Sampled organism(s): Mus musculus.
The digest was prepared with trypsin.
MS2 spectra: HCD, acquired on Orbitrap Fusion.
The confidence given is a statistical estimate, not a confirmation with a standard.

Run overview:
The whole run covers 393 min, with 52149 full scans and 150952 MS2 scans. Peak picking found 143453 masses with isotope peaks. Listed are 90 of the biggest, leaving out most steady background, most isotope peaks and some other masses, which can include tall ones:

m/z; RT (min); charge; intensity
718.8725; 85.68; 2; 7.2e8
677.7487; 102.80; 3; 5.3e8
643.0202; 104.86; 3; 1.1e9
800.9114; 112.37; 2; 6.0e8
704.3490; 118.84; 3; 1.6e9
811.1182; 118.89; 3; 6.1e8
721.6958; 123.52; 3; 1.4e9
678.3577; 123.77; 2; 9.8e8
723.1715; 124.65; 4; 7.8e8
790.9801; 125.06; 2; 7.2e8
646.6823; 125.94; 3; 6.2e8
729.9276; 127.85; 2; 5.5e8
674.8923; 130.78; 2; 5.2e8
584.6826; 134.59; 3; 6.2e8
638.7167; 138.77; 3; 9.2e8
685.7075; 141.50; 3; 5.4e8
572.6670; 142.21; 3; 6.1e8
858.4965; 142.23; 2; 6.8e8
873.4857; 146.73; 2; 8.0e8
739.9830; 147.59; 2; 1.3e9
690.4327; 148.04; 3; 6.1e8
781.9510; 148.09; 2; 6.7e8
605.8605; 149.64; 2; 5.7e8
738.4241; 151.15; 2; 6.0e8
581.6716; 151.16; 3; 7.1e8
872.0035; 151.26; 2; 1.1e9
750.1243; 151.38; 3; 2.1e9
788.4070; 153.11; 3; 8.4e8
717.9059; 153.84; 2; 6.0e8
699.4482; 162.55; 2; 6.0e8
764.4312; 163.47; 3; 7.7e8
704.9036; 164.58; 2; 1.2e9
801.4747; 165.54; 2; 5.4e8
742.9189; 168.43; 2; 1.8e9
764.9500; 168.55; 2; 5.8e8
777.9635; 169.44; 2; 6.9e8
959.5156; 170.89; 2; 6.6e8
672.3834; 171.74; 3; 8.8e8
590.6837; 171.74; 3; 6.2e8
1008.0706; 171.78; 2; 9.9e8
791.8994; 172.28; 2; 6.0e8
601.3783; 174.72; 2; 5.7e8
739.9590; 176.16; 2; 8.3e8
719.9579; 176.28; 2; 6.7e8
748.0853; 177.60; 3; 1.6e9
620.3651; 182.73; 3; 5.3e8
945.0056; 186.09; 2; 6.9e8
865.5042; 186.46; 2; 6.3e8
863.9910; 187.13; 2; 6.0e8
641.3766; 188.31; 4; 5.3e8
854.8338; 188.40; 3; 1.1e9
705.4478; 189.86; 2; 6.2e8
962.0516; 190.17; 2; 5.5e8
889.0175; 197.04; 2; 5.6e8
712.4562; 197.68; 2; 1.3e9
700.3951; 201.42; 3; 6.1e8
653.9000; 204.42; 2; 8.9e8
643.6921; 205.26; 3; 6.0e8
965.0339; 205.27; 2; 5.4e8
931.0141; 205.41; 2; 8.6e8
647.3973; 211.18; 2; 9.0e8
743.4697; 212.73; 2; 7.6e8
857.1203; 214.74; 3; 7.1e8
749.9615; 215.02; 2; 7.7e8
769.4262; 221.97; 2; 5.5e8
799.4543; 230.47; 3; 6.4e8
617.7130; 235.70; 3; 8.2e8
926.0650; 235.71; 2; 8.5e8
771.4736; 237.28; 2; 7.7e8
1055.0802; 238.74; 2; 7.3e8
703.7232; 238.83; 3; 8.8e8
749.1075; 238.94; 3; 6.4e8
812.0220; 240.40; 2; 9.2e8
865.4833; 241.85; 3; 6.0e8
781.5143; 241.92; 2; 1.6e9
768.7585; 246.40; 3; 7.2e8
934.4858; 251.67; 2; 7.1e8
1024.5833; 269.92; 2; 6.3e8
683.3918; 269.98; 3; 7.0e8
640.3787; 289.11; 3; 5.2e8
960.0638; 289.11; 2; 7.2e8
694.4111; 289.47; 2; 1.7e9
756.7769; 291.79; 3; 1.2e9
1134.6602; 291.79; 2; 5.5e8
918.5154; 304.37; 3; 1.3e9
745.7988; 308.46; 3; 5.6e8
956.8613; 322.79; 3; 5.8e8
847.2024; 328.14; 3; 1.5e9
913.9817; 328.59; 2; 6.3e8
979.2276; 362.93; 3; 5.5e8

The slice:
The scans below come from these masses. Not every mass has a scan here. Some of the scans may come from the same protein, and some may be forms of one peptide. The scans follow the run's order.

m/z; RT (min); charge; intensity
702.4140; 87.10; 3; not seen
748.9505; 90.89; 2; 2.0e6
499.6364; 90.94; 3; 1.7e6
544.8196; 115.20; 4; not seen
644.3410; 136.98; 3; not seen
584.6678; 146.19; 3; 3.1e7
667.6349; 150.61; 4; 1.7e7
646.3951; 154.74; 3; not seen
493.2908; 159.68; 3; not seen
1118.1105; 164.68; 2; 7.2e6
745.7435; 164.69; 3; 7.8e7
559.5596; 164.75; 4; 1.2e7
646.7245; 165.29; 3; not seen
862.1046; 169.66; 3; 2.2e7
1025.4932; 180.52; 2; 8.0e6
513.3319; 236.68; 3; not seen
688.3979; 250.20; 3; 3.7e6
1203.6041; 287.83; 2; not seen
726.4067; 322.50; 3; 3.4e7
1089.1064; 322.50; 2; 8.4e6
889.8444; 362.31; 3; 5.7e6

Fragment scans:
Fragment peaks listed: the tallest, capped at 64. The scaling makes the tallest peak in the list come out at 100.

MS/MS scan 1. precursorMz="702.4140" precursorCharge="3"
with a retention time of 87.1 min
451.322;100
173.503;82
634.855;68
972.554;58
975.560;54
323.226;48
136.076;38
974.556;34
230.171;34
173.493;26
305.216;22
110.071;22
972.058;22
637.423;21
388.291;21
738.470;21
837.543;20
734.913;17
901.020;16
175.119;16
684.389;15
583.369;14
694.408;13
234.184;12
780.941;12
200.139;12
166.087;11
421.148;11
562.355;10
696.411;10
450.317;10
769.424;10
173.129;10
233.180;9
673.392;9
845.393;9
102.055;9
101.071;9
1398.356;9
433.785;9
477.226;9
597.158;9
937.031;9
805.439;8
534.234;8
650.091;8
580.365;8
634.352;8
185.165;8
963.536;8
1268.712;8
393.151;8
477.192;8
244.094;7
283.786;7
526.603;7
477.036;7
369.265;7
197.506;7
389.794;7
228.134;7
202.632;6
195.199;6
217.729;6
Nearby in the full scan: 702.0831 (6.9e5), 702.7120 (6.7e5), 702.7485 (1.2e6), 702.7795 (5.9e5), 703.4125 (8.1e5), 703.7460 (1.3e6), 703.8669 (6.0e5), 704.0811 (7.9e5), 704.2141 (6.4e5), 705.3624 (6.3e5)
Proposed peptides: {"[TMTpro]-K[TMTpro]ETEGDVTSVK[TMTpro]": 0.99}
Peaks accounted for: 102.055 = immonium E, 305.216 = intact tag, 369.265 = b1++, 433.785 = b2++, 451.322 = y1+, 634.855 = b6++, 637.423 = y3+, 684.389 = b7++, 696.411 = prec-H2O+++, 734.913 = b8++, 738.470 = y4+, 769.424 = b9-H2O++, 837.543 = y5+, 1268.712 = b6+

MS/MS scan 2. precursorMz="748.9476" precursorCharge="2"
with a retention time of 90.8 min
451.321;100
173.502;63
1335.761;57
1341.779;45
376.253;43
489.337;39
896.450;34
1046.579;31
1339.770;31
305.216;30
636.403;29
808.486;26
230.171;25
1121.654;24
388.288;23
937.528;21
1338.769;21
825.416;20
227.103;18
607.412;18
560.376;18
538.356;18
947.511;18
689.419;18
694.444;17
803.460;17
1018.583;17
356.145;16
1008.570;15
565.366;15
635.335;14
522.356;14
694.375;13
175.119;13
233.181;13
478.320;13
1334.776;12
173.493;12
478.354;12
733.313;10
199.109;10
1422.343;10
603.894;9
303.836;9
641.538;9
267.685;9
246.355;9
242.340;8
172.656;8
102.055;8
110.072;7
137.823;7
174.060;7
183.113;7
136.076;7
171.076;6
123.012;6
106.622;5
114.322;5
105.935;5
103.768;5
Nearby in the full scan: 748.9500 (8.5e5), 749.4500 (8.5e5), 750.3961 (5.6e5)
Proposed peptides: {"[TMTpro]-ALAENSGVK[TMTpro]": 0.99}
Peaks accounted for: 102.055 = immonium E, 305.216 = intact tag, 376.253 = b1+, 451.321 = y1+, 489.337 = b2+, 560.376 = b3+, 607.412 = y3+, 689.419 = b4+, 694.444 = y4+, 803.460 = b5+, 808.486 = y5+, 937.528 = y6+, 947.511 = b7+, 1008.570 = y7+, 1018.583 = a8+, 1046.579 = b8+, 1121.654 = y8+

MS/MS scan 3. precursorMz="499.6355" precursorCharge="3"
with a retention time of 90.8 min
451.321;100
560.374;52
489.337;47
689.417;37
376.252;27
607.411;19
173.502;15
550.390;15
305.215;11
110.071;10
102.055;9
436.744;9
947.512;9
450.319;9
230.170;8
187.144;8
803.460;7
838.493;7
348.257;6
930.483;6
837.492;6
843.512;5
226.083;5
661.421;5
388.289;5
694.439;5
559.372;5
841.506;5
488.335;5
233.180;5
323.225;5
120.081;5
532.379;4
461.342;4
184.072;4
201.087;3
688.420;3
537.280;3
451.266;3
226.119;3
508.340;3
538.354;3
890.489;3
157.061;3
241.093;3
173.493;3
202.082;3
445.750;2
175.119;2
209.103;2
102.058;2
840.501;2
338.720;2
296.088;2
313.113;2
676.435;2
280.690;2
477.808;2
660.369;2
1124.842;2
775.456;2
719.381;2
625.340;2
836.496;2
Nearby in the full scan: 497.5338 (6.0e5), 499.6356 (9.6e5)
Same neutral mass as scan 2, at another charge and at about the same time. The peaks in common include that scan's b2+, b3+, b4+, b5+, b7+, y1+, y3+ and y4+.
Proposed peptides: {"[TMTpro]-ALAENSGVK[TMTpro]": 0.99}
Peaks accounted for: 102.055 = immonium E, 184.072 = int NS-H2O, 201.087 = int AE, 202.082 = int NS, 305.215 = intact tag, 338.720 = y4-H2O++, 348.257 = a1+, 376.252 = b1+, 451.321 = y1+, 461.342 = a2+, 489.337 = b2+, 532.379 = a3+, 550.390 = y2+, 560.374 = b3+, 607.411 = y3+, 661.421 = a4+, 676.435 = y4-H2O+, 689.417 = b4+, 694.439 = y4+, 803.460 = b5+, 890.489 = b6+, 930.483 = b7-NH3+, 947.512 = b7+

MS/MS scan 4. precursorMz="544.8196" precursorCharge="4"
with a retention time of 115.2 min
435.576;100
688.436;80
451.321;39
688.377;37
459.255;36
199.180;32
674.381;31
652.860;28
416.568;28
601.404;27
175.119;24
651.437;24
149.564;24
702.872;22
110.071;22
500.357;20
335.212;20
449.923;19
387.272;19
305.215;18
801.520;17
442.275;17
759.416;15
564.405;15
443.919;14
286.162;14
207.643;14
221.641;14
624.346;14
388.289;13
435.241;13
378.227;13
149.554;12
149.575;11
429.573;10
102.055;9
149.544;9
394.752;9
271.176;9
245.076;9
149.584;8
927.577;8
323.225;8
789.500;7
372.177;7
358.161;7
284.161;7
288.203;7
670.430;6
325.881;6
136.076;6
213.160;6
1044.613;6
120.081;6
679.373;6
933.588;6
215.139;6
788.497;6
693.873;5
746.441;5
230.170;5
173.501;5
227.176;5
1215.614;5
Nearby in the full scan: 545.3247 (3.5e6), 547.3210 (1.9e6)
Proposed peptides: {"[TMTpro]-HEK[TMTpro]EDGAISTIVLR": 0.99}
Peaks accounted for: 102.055 = immonium E, 110.071 = immonium H, 175.119 = y1+, 213.160 = int IV, 215.139 = int TI, 221.641 = b1++, 245.076 = int ED, 271.176 = y2-NH3+, 286.162 = b2++, 288.203 = y2+, 305.215 = intact tag, 335.212 = b3+++, 378.227 = b4+++, 387.272 = y3+, 416.568 = b5+++, 435.576 = b6+++, 442.275 = b1+, 459.255 = b7+++, 500.357 = y4+, 601.404 = y5+, 624.346 = b5++, 652.860 = b6++, 670.430 = y6-H2O+, 679.373 = b7-H2O++, 688.377 = b7++, 688.436 = y6+, 801.520 = y7+, 1044.613 = y10+

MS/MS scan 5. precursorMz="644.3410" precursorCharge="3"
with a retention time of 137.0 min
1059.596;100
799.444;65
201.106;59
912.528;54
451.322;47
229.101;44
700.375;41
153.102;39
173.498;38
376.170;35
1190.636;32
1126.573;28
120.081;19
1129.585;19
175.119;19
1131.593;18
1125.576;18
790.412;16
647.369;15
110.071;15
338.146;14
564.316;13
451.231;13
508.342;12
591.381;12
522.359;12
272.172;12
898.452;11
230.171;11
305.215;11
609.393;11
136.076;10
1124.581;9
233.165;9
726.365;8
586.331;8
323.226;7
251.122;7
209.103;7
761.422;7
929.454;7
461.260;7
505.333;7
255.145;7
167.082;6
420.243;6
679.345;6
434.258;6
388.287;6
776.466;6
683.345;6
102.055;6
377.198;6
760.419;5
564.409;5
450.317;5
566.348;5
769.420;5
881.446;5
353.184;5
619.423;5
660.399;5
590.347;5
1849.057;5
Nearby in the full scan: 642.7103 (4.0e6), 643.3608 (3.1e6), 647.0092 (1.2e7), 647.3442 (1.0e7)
Proposed peptides: {"AHEILPELVC[Carbamidomethyl]C[Carbamidomethyl]SAK[TMTpro]": 0.99}
Peaks accounted for: 102.055 = immonium E, 110.071 = immonium H, 209.103 = b2+, 305.215 = intact tag, 338.146 = b3+, 451.231 = b4+, 451.322 = y1+, 505.333 = y2-NH3+, 522.359 = y2+, 564.316 = b5+, 591.381 = y3-H2O+, 609.393 = y3+, 769.420 = y4+, 790.412 = b7+, 929.454 = y5+, 1124.581 = y7-NH3+

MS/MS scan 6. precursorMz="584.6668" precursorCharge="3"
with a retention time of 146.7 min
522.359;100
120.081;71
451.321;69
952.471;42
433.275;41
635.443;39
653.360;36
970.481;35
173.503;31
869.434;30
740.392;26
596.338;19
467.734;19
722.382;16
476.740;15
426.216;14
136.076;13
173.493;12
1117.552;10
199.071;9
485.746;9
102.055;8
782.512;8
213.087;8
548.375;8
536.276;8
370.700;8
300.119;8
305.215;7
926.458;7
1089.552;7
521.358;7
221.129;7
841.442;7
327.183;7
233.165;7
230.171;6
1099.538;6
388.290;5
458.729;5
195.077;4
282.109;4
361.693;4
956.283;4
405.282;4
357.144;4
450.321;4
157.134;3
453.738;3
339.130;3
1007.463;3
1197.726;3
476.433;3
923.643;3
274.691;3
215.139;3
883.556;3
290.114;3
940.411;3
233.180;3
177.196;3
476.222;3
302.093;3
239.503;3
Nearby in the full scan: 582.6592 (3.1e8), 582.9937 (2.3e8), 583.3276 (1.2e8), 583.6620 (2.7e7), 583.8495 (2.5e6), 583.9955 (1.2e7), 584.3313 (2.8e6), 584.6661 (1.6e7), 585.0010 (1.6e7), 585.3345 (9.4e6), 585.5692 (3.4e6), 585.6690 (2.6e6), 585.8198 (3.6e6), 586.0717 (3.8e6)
Proposed peptides: {"[TMTpro]-QYGSETFLAK[TMTpro]": 0.99}
Peaks accounted for: 102.055 = immonium E, 120.081 = immonium F, 136.076 = immonium Y, 305.215 = intact tag, 405.282 = a1+, 433.275 = b1+, 451.321 = y1+, 522.359 = y2+, 596.338 = b2+, 635.443 = y3+, 653.360 = b3+, 722.382 = b4-H2O+, 740.392 = b4+, 782.512 = y4+, 841.442 = a5+, 869.434 = b5+, 883.556 = y5+, 952.471 = b6-H2O+, 970.481 = b6+, 1089.552 = a7+, 1099.538 = b7-H2O+, 1117.552 = b7+

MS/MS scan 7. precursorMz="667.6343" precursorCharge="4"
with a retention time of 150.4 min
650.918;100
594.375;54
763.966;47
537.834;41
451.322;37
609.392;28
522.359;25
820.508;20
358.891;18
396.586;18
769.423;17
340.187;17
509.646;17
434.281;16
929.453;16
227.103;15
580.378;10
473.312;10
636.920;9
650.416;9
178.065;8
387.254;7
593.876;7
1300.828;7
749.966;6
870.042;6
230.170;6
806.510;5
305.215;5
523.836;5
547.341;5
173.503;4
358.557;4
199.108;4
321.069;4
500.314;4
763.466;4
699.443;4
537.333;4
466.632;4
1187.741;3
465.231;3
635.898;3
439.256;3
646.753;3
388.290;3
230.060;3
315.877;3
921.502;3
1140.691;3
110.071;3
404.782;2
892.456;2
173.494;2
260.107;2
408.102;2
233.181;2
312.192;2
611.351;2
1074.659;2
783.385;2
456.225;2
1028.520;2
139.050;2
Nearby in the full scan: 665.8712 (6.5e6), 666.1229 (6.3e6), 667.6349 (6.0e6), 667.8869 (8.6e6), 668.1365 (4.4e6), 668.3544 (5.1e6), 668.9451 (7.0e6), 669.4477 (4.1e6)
Compared with scan 5, the neutral mass is about 736.51 Da heavier. Shared peaks include scan 5's y1+, y2+, y3+, y4+ and y5+. Shifted by that mass: scan 5's b3+ to 1074.659 (b4+ here), b4+ to 1187.741 (b5+ here), b5+ to 1300.828 (b6+ here).
Proposed peptides: {"[TMTpro]-K[TMTpro]AHEILPELVC[Carbamidomethyl]C[Carbamidomethyl]SAK[TMTpro]": 0.99}
Peaks accounted for: 110.071 = immonium H, 199.108 = int PE-CO, 227.103 = int PE, 260.107 = int VC[Carbamidomethyl], 305.215 = intact tag, 315.877 = b3+++, 321.069 = int C[Carbamidomethyl]C[Carbamidomethyl], 340.187 = int LPE, 358.891 = b4+++, 396.586 = b5+++, 404.782 = b2++, 408.102 = int C[Carbamidomethyl]C[Carbamidomethyl]S, 434.281 = b6+++, 439.256 = int PELV, 451.322 = y1+, 456.225 = y5-H2O++, 465.231 = y5++, 466.632 = b7+++, 473.312 = b3++, 509.646 = b8+++, 522.359 = y2+, 537.834 = b4++, 547.341 = b9+++, 594.375 = b5++, 609.392 = y3+, 650.918 = b6++, 699.443 = b7++, 763.966 = b8++, 769.423 = y4+, 820.508 = b9++, 870.042 = b10++, 929.453 = y5+, 1028.520 = y6+, 1074.659 = b4+, 1187.741 = b5+, 1300.828 = b6+

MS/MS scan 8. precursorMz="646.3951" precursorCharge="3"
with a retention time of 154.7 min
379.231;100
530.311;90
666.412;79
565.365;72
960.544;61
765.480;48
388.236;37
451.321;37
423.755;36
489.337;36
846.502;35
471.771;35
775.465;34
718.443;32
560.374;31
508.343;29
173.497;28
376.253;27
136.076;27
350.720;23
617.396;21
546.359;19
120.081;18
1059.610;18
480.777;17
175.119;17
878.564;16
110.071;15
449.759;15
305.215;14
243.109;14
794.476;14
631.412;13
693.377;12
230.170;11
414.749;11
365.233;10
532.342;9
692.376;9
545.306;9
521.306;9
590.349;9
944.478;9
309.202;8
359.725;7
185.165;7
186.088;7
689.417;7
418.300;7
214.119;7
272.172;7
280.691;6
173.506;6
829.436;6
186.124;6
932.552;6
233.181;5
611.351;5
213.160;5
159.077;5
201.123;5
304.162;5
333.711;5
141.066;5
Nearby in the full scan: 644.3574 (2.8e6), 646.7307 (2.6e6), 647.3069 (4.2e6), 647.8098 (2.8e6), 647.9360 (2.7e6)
Proposed peptides: {"[TMTpro]-AIAGTGANVIVTGGK[TMTpro]": 0.99}
Peaks accounted for: 141.066 = int GT-H2O, 159.077 = int GT, 185.165 = int VI-CO, 186.088 = int AN, 186.124 = int NV-CO, 201.123 = int VT, 213.160 = int VI, 214.119 = int NV, 243.109 = int GAN, 305.215 = intact tag, 333.711 = y4++, 376.253 = b1+, 451.321 = y1+, 489.337 = b2+, 508.343 = y2+, 560.374 = b3+, 565.365 = y3+, 617.396 = b4+, 666.412 = y4+, 718.443 = b5+, 765.480 = y5+, 775.465 = b6+, 846.502 = b7+, 878.564 = y6+, 932.552 = a8+, 960.544 = b8+, 1059.610 = b9+

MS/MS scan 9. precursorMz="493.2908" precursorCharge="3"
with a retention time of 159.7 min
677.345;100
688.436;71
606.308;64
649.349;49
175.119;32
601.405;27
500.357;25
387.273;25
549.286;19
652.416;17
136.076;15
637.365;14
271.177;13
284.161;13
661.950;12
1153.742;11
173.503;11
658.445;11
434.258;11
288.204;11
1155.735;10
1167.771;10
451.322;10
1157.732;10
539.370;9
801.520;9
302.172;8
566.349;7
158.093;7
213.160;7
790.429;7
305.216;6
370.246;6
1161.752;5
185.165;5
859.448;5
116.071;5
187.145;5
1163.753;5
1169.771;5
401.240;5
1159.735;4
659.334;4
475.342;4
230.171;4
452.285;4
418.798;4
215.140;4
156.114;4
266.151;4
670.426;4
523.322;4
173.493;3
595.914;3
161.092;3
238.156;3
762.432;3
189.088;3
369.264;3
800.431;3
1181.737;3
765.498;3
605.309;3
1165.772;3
Relative to scan 4, the neutral mass is about 698.40 Da lighter. Recurring here: scan 4's y1+, y2+, y3+, y4+, y5+, y6+ and y7+.
Proposed peptides: {"[TMTpro]-EDGAISTIVLR": 0.99}
Peaks accounted for: 158.093 = y1-NH3+, 161.092 = int ST-CO, 175.119 = y1+, 185.165 = int IV-CO, 187.145 = int TI-CO, 189.088 = int ST, 213.160 = int IV, 215.140 = int TI, 271.177 = y2-NH3+, 284.161 = int IST-H2O, 288.204 = y2+, 302.172 = int IST, 305.216 = intact tag, 369.264 = y3-H2O+, 370.246 = y3-NH3+, 387.273 = y3+, 401.240 = int STIV, 434.258 = b1+, 500.357 = y4+, 549.286 = b2+, 601.405 = y5+, 606.308 = b3+, 649.349 = a4+, 659.334 = b4-H2O+, 670.426 = y6-H2O+, 677.345 = b4+, 688.436 = y6+, 762.432 = a5+, 790.429 = b5+, 801.520 = y7+, 859.448 = b6-H2O+

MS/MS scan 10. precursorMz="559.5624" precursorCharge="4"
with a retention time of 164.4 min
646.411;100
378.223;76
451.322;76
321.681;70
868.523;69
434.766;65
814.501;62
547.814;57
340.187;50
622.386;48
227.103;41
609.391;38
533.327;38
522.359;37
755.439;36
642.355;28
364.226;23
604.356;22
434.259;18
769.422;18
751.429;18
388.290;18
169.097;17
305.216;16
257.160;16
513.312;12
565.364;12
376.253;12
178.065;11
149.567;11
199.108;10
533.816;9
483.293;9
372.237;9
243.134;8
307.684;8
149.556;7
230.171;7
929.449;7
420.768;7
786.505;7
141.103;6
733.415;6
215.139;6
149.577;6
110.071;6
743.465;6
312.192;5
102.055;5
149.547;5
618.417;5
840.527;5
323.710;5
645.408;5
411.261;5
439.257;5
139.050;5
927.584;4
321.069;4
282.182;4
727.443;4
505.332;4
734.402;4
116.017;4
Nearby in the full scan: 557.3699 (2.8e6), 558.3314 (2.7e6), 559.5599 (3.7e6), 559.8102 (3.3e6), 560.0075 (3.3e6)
Against scan 5, this peptide measures about 304.22 Da heavier. The peaks in common include that scan's y1+, y2+, y3+, y4+ and y5+. Shifted by that mass: scan 5's b2+ to 513.312, b3+ to 642.355, b4+ to 755.439, b5+ to 868.523.
Proposed peptides: {"[TMTpro]-AHEILPELVC[Carbamidomethyl]C[Carbamidomethyl]SAK[TMTpro]": 0.90}
Peaks accounted for: 102.055 = immonium E, 110.071 = immonium H, 199.108 = int PE-CO, 215.139 = int EI-CO, 227.103 = int PE, 243.134 = int EI, 257.160 = b2++, 305.216 = intact tag, 321.069 = int C[Carbamidomethyl]C[Carbamidomethyl], 321.681 = b3++, 340.187 = int LPE, 376.253 = b1+, 378.223 = b4++, 434.766 = b5++, 439.257 = int PELV, 451.322 = y1+, 483.293 = b6++, 505.332 = y2-NH3+, 513.312 = b2+, 522.359 = y2+, 547.814 = b7++, 604.356 = b8++, 609.391 = y3+, 642.355 = b3+, 727.443 = a4+, 755.439 = b4+, 769.422 = y4+, 840.527 = a5+, 868.523 = b5+, 929.449 = y5+

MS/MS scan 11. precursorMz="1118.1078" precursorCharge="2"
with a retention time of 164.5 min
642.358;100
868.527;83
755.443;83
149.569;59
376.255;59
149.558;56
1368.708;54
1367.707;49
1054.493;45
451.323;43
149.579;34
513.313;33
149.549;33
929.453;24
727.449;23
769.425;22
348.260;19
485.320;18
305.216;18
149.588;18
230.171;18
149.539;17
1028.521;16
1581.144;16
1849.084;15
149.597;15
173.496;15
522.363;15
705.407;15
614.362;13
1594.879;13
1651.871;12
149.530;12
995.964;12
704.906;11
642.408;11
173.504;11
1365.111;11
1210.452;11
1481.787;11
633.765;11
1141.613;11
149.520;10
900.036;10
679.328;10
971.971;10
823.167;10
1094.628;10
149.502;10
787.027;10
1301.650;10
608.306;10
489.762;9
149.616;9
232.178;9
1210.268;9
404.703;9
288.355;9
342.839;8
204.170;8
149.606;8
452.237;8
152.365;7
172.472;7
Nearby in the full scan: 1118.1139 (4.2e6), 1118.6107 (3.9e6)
Same neutral mass as scan 10, at another charge and at about the same time. Shared peaks include that scan's b2+, b3+, b4+, b5+, y1+, y2+, y4+ and y5+.
Proposed peptides: {"[TMTpro]-AHEILPELVC[Carbamidomethyl]C[Carbamidomethyl]SAK[TMTpro]": 0.99}
Peaks accounted for: 305.216 = intact tag, 348.260 = a1+, 376.255 = b1+, 451.323 = y1+, 485.320 = a2+, 513.313 = b2+, 522.363 = y2+, 614.362 = a3+, 642.358 = b3+, 727.449 = a4+, 755.443 = b4+, 769.425 = y4+, 868.527 = b5+, 929.453 = y5+, 1028.521 = y6+, 1094.628 = b7+, 1141.613 = y7+, 1367.707 = y9+, 1368.708 = y9+ isotope

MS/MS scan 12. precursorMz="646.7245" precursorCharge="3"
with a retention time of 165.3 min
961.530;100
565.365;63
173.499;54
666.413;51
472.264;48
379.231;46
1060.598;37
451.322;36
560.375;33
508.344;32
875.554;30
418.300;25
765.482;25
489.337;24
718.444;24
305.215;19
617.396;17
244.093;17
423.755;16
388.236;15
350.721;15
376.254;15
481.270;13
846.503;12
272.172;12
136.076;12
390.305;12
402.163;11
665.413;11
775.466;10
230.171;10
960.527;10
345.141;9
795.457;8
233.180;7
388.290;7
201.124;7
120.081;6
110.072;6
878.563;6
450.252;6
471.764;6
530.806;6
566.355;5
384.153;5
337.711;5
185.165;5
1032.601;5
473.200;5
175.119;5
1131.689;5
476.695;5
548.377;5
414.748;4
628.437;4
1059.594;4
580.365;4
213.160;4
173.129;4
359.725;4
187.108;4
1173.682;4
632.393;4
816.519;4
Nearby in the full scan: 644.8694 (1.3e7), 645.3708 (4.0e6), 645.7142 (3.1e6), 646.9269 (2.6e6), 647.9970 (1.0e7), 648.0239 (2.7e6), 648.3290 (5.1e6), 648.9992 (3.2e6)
Against scan 8, this peptide measures about 0.99 Da heavier. Recurring here: scan 8's b6+, b7+, y1+, y2+, y3+, y4+, y5+ and y6+. Moved by the same mass: scan 8's b8+ to 961.530, b9+ to 1060.598.
Proposed peptides: {"[TMTpro]-AIAGTGAN[Deamidated]VIVTGGK[TMTpro]": 0.99}
Peaks accounted for: 173.129 = int VT-CO, 185.165 = int VI-CO, 201.124 = int VT, 213.160 = int VI, 244.093 = int GAN[Deamidated], 305.215 = intact tag, 345.141 = int TGAN[Deamidated], 376.254 = b1+, 451.322 = y1+, 489.337 = b2+, 508.344 = y2+, 560.375 = b3+, 565.365 = y3+, 617.396 = b4+, 666.413 = y4+, 718.444 = b5+, 765.482 = y5+, 775.466 = b6+, 846.503 = b7+, 878.563 = y6+, 961.530 = b8+, 1032.601 = a9+, 1060.598 = b9+, 1173.682 = b10+

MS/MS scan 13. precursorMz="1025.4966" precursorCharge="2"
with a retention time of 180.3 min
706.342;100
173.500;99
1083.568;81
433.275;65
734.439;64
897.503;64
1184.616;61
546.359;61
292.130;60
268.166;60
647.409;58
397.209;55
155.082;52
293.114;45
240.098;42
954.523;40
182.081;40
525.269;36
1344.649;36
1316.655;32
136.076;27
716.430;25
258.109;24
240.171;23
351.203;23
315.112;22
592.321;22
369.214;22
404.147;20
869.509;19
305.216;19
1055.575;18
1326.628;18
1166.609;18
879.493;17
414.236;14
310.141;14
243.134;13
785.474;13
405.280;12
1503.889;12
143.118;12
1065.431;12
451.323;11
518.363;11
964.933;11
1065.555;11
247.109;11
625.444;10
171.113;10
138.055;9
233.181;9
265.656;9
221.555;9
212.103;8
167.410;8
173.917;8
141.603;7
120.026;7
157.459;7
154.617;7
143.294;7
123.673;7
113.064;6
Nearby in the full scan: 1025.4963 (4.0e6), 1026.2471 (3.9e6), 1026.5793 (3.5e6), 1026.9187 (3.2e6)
Proposed peptides: {"[TMTpro]-QITSYGETC[Carbamidomethyl]PGLEQY": 0.99}
Peaks accounted for: 136.076 = immonium Y, 143.118 = int GL-CO, 155.082 = int PG, 171.113 = int GL, 182.081 = y1+, 240.098 = int EQ-H2O, 243.134 = int LE, 258.109 = int EQ, 268.166 = int PGL, 292.130 = y2-H2O+, 293.114 = y2-NH3+, 305.216 = intact tag, 310.141 = y2+, 315.112 = int C[Carbamidomethyl]PG, 397.209 = int PGLE, 405.280 = a1+, 433.275 = b1+, 518.363 = a2+, 525.269 = int PGLEQ, 546.359 = b2+, 647.409 = b3+, 706.342 = y6+, 716.430 = b4-H2O+, 734.439 = b4+, 869.509 = a5+, 879.493 = b5-H2O+, 897.503 = b5+, 954.523 = b6+, 1055.575 = a7+, 1065.555 = b7-H2O+, 1083.568 = b7+, 1166.609 = b8-H2O+, 1184.616 = b8+, 1316.655 = a9+, 1326.628 = b9-H2O+, 1344.649 = b9+

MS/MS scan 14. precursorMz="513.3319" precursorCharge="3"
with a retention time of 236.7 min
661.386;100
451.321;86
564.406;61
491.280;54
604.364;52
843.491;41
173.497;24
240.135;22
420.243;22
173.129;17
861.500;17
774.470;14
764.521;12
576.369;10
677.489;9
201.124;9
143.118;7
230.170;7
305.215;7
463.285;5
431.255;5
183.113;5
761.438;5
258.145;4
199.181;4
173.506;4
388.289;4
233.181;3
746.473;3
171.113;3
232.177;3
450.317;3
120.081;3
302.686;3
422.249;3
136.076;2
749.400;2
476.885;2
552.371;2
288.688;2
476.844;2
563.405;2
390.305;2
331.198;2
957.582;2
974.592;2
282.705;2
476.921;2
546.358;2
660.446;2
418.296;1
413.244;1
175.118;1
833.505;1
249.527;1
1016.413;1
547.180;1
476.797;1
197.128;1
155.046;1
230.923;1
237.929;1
Proposed peptides: {"[TMTpro]-DAIGISLLK[TMTpro]": 0.99}
Peaks accounted for: 143.118 = int IG-CO, 171.113 = int IG, 173.129 = int IS-CO, 183.113 = int IS-H2O, 201.124 = int IS, 240.135 = int GIS-H2O, 258.145 = int GIS, 282.705 = y2++, 305.215 = intact tag, 420.243 = b1+, 451.321 = y1+, 463.285 = a2+, 491.280 = b2+, 564.406 = y2+, 576.369 = a3+, 604.364 = b3+, 661.386 = b4+, 677.489 = y3+, 746.473 = a5+, 764.521 = y4+, 774.470 = b5+, 833.505 = a6+, 843.491 = b6-H2O+, 861.500 = b6+, 974.592 = b7+

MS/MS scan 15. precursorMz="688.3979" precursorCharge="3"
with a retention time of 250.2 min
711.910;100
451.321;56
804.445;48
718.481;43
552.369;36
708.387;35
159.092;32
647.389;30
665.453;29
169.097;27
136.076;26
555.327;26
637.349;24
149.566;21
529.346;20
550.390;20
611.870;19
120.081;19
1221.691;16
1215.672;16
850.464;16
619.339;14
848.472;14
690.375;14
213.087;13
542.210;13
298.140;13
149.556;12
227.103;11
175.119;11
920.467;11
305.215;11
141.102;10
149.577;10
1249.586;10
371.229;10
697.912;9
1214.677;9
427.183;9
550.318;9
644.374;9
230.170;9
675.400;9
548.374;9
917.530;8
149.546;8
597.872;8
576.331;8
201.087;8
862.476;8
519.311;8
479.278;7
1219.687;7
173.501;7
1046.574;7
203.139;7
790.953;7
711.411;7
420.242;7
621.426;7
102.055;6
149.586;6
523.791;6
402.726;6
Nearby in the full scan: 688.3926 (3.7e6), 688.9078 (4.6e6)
Proposed peptides: {"[TMTpro]-N[Deamidated]VGLDIEAEVPAVK[TMTpro]": 0.99}
Peaks accounted for: 102.055 = immonium E, 305.215 = intact tag, 420.242 = b1+, 451.321 = y1+, 519.311 = b2+, 550.390 = y2+, 576.331 = b3+, 621.426 = y3+, 718.481 = y4+, 804.445 = b5+, 917.530 = b6+, 1046.574 = b7+

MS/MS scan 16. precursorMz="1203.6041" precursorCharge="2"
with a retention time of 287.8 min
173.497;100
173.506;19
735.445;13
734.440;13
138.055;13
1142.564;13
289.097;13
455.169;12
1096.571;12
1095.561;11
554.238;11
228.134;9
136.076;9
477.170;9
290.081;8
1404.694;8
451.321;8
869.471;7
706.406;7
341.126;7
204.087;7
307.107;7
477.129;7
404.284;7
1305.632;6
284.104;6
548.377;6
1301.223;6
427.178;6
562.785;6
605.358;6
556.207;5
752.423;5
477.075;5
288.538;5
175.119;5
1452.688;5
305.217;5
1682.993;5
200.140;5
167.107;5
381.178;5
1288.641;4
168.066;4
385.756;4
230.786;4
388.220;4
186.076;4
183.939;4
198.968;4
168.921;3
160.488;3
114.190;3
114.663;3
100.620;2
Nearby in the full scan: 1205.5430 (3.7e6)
Proposed peptides: {"[TMTpro]-VSNTYGTDYVQNLNLLQC[Carbamidomethyl]": 0.90}
Peaks accounted for: 136.076 = immonium Y, 289.097 = y2-H2O+, 290.081 = y2-NH3+, 305.217 = intact tag, 307.107 = y2+, 404.284 = b1+, 605.358 = b3+, 706.406 = b4+, 869.471 = b5+, 1142.564 = b8+, 1305.632 = b9+, 1404.694 = b10+

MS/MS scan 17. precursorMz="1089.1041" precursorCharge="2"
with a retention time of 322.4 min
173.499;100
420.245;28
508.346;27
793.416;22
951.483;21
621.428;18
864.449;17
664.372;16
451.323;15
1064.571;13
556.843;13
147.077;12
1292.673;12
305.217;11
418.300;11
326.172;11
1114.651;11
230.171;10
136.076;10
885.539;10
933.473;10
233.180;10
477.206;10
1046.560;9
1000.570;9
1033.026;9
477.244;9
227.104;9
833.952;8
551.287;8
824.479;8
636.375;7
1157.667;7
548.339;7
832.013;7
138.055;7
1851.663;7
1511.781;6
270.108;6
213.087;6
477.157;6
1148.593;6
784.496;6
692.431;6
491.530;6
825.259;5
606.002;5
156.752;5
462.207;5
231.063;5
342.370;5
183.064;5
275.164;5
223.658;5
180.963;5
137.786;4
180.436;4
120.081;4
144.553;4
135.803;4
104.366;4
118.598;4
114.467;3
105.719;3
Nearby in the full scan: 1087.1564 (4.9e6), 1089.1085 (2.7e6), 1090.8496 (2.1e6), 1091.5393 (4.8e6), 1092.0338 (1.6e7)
Proposed peptides: {"[TMTpro]-DMLEASILDTYLGK[TMTpro]": 0.99}
Peaks accounted for: 136.076 = immonium Y, 305.217 = intact tag, 420.245 = b1+, 451.323 = y1+, 508.346 = y2+, 551.287 = b2+, 621.428 = y3+, 636.375 = a3+, 664.372 = b3+, 784.496 = y4+, 793.416 = b4+, 864.449 = b5+, 885.539 = y5+, 933.473 = b6-H2O+, 951.483 = b6+, 1000.570 = y6+, 1046.560 = b7-H2O+, 1064.571 = b7+, 1292.673 = b9+

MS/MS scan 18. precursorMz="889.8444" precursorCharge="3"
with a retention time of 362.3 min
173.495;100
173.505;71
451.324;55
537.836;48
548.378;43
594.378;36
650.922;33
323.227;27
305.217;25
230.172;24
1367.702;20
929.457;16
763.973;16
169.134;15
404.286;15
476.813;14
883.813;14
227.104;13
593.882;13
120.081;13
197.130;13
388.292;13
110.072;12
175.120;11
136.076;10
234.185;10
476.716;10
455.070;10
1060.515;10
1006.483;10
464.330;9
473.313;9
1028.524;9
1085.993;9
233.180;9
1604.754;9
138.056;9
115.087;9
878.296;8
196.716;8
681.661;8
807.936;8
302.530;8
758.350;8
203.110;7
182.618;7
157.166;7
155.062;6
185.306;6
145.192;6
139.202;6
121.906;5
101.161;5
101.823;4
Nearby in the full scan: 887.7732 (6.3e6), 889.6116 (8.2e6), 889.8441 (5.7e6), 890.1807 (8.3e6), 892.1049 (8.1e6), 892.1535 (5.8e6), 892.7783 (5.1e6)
Same neutral mass as scan 7, in a different charge state, but 212 min later. The peaks in common include that scan's b3++, b4++, b5++, b6++, b8++, y1+, y5+ and y6+.
Proposed peptides: {"[TMTpro]-K[TMTpro]AHEILPELVC[Carbamidomethyl]C[Carbamidomethyl]SAK[TMTpro]": 0.99}
Peaks accounted for: 110.072 = immonium H, 305.217 = intact tag, 451.324 = y1+, 473.313 = b3++, 537.836 = b4++, 594.378 = b5++, 650.922 = b6++, 763.973 = b8++, 929.457 = y5+, 1028.524 = y6+, 1367.702 = y9+

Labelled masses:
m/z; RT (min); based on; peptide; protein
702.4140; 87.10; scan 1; [TMTpro]-K[TMTpro]ETEGDVTSVK[TMTpro]; Cct8
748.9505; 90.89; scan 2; [TMTpro]-ALAENSGVK[TMTpro]; Cct8
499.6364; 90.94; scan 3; [TMTpro]-ALAENSGVK[TMTpro]; Cct8
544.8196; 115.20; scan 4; [TMTpro]-HEK[TMTpro]EDGAISTIVLR; Cct8
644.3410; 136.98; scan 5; AHEILPELVC[Carbamidomethyl]C[Carbamidomethyl]SAK[TMTpro]; Cct8
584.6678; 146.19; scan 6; [TMTpro]-QYGSETFLAK[TMTpro]; Cct8
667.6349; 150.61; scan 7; [TMTpro]-K[TMTpro]AHEILPELVC[Carbamidomethyl]C[Carbamidomethyl]SAK[TMTpro]; Cct8
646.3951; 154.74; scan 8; [TMTpro]-AIAGTGANVIVTGGK[TMTpro]; Cct8
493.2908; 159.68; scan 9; [TMTpro]-EDGAISTIVLR; Cct8
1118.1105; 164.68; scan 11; [TMTpro]-AHEILPELVC[Carbamidomethyl]C[Carbamidomethyl]SAK[TMTpro]; Cct8
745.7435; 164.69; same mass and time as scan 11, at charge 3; [TMTpro]-AHEILPELVC[Carbamidomethyl]C[Carbamidomethyl]SAK[TMTpro]; Cct8
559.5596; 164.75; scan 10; [TMTpro]-AHEILPELVC[Carbamidomethyl]C[Carbamidomethyl]SAK[TMTpro]; Cct8
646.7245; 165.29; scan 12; [TMTpro]-AIAGTGAN[Deamidated]VIVTGGK[TMTpro]; Cct8
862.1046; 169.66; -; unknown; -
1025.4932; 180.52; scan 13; [TMTpro]-QITSYGETC[Carbamidomethyl]PGLEQY; Cct8
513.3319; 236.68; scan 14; [TMTpro]-DAIGISLLK[TMTpro]; Cmas
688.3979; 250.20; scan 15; [TMTpro]-N[Deamidated]VGLDIEAEVPAVK[TMTpro]; Cct8
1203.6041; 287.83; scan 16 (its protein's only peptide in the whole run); [TMTpro]-VSNTYGTDYVQNLNLLQC[Carbamidomethyl]; Mtnd4l (rests on one peptide)
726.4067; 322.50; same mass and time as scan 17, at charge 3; [TMTpro]-DMLEASILDTYLGK[TMTpro]; Cct8
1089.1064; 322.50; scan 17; [TMTpro]-DMLEASILDTYLGK[TMTpro]; Cct8
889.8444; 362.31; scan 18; [TMTpro]-K[TMTpro]AHEILPELVC[Carbamidomethyl]C[Carbamidomethyl]SAK[TMTpro]; Cct8

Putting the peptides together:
- Scans 1, 2, 3, 4, 5, 6, 7, 8, 9, 10, 11, 12, 13, 15, 17 and 18: 11 peptides of T-complex protein 1 subunit theta (Cct8, P42932). These scans cover residues 138-152, 172-181, 225-235, 282-296, 365-378, 422-436, 451-459 and 477-504 of its 548 residues.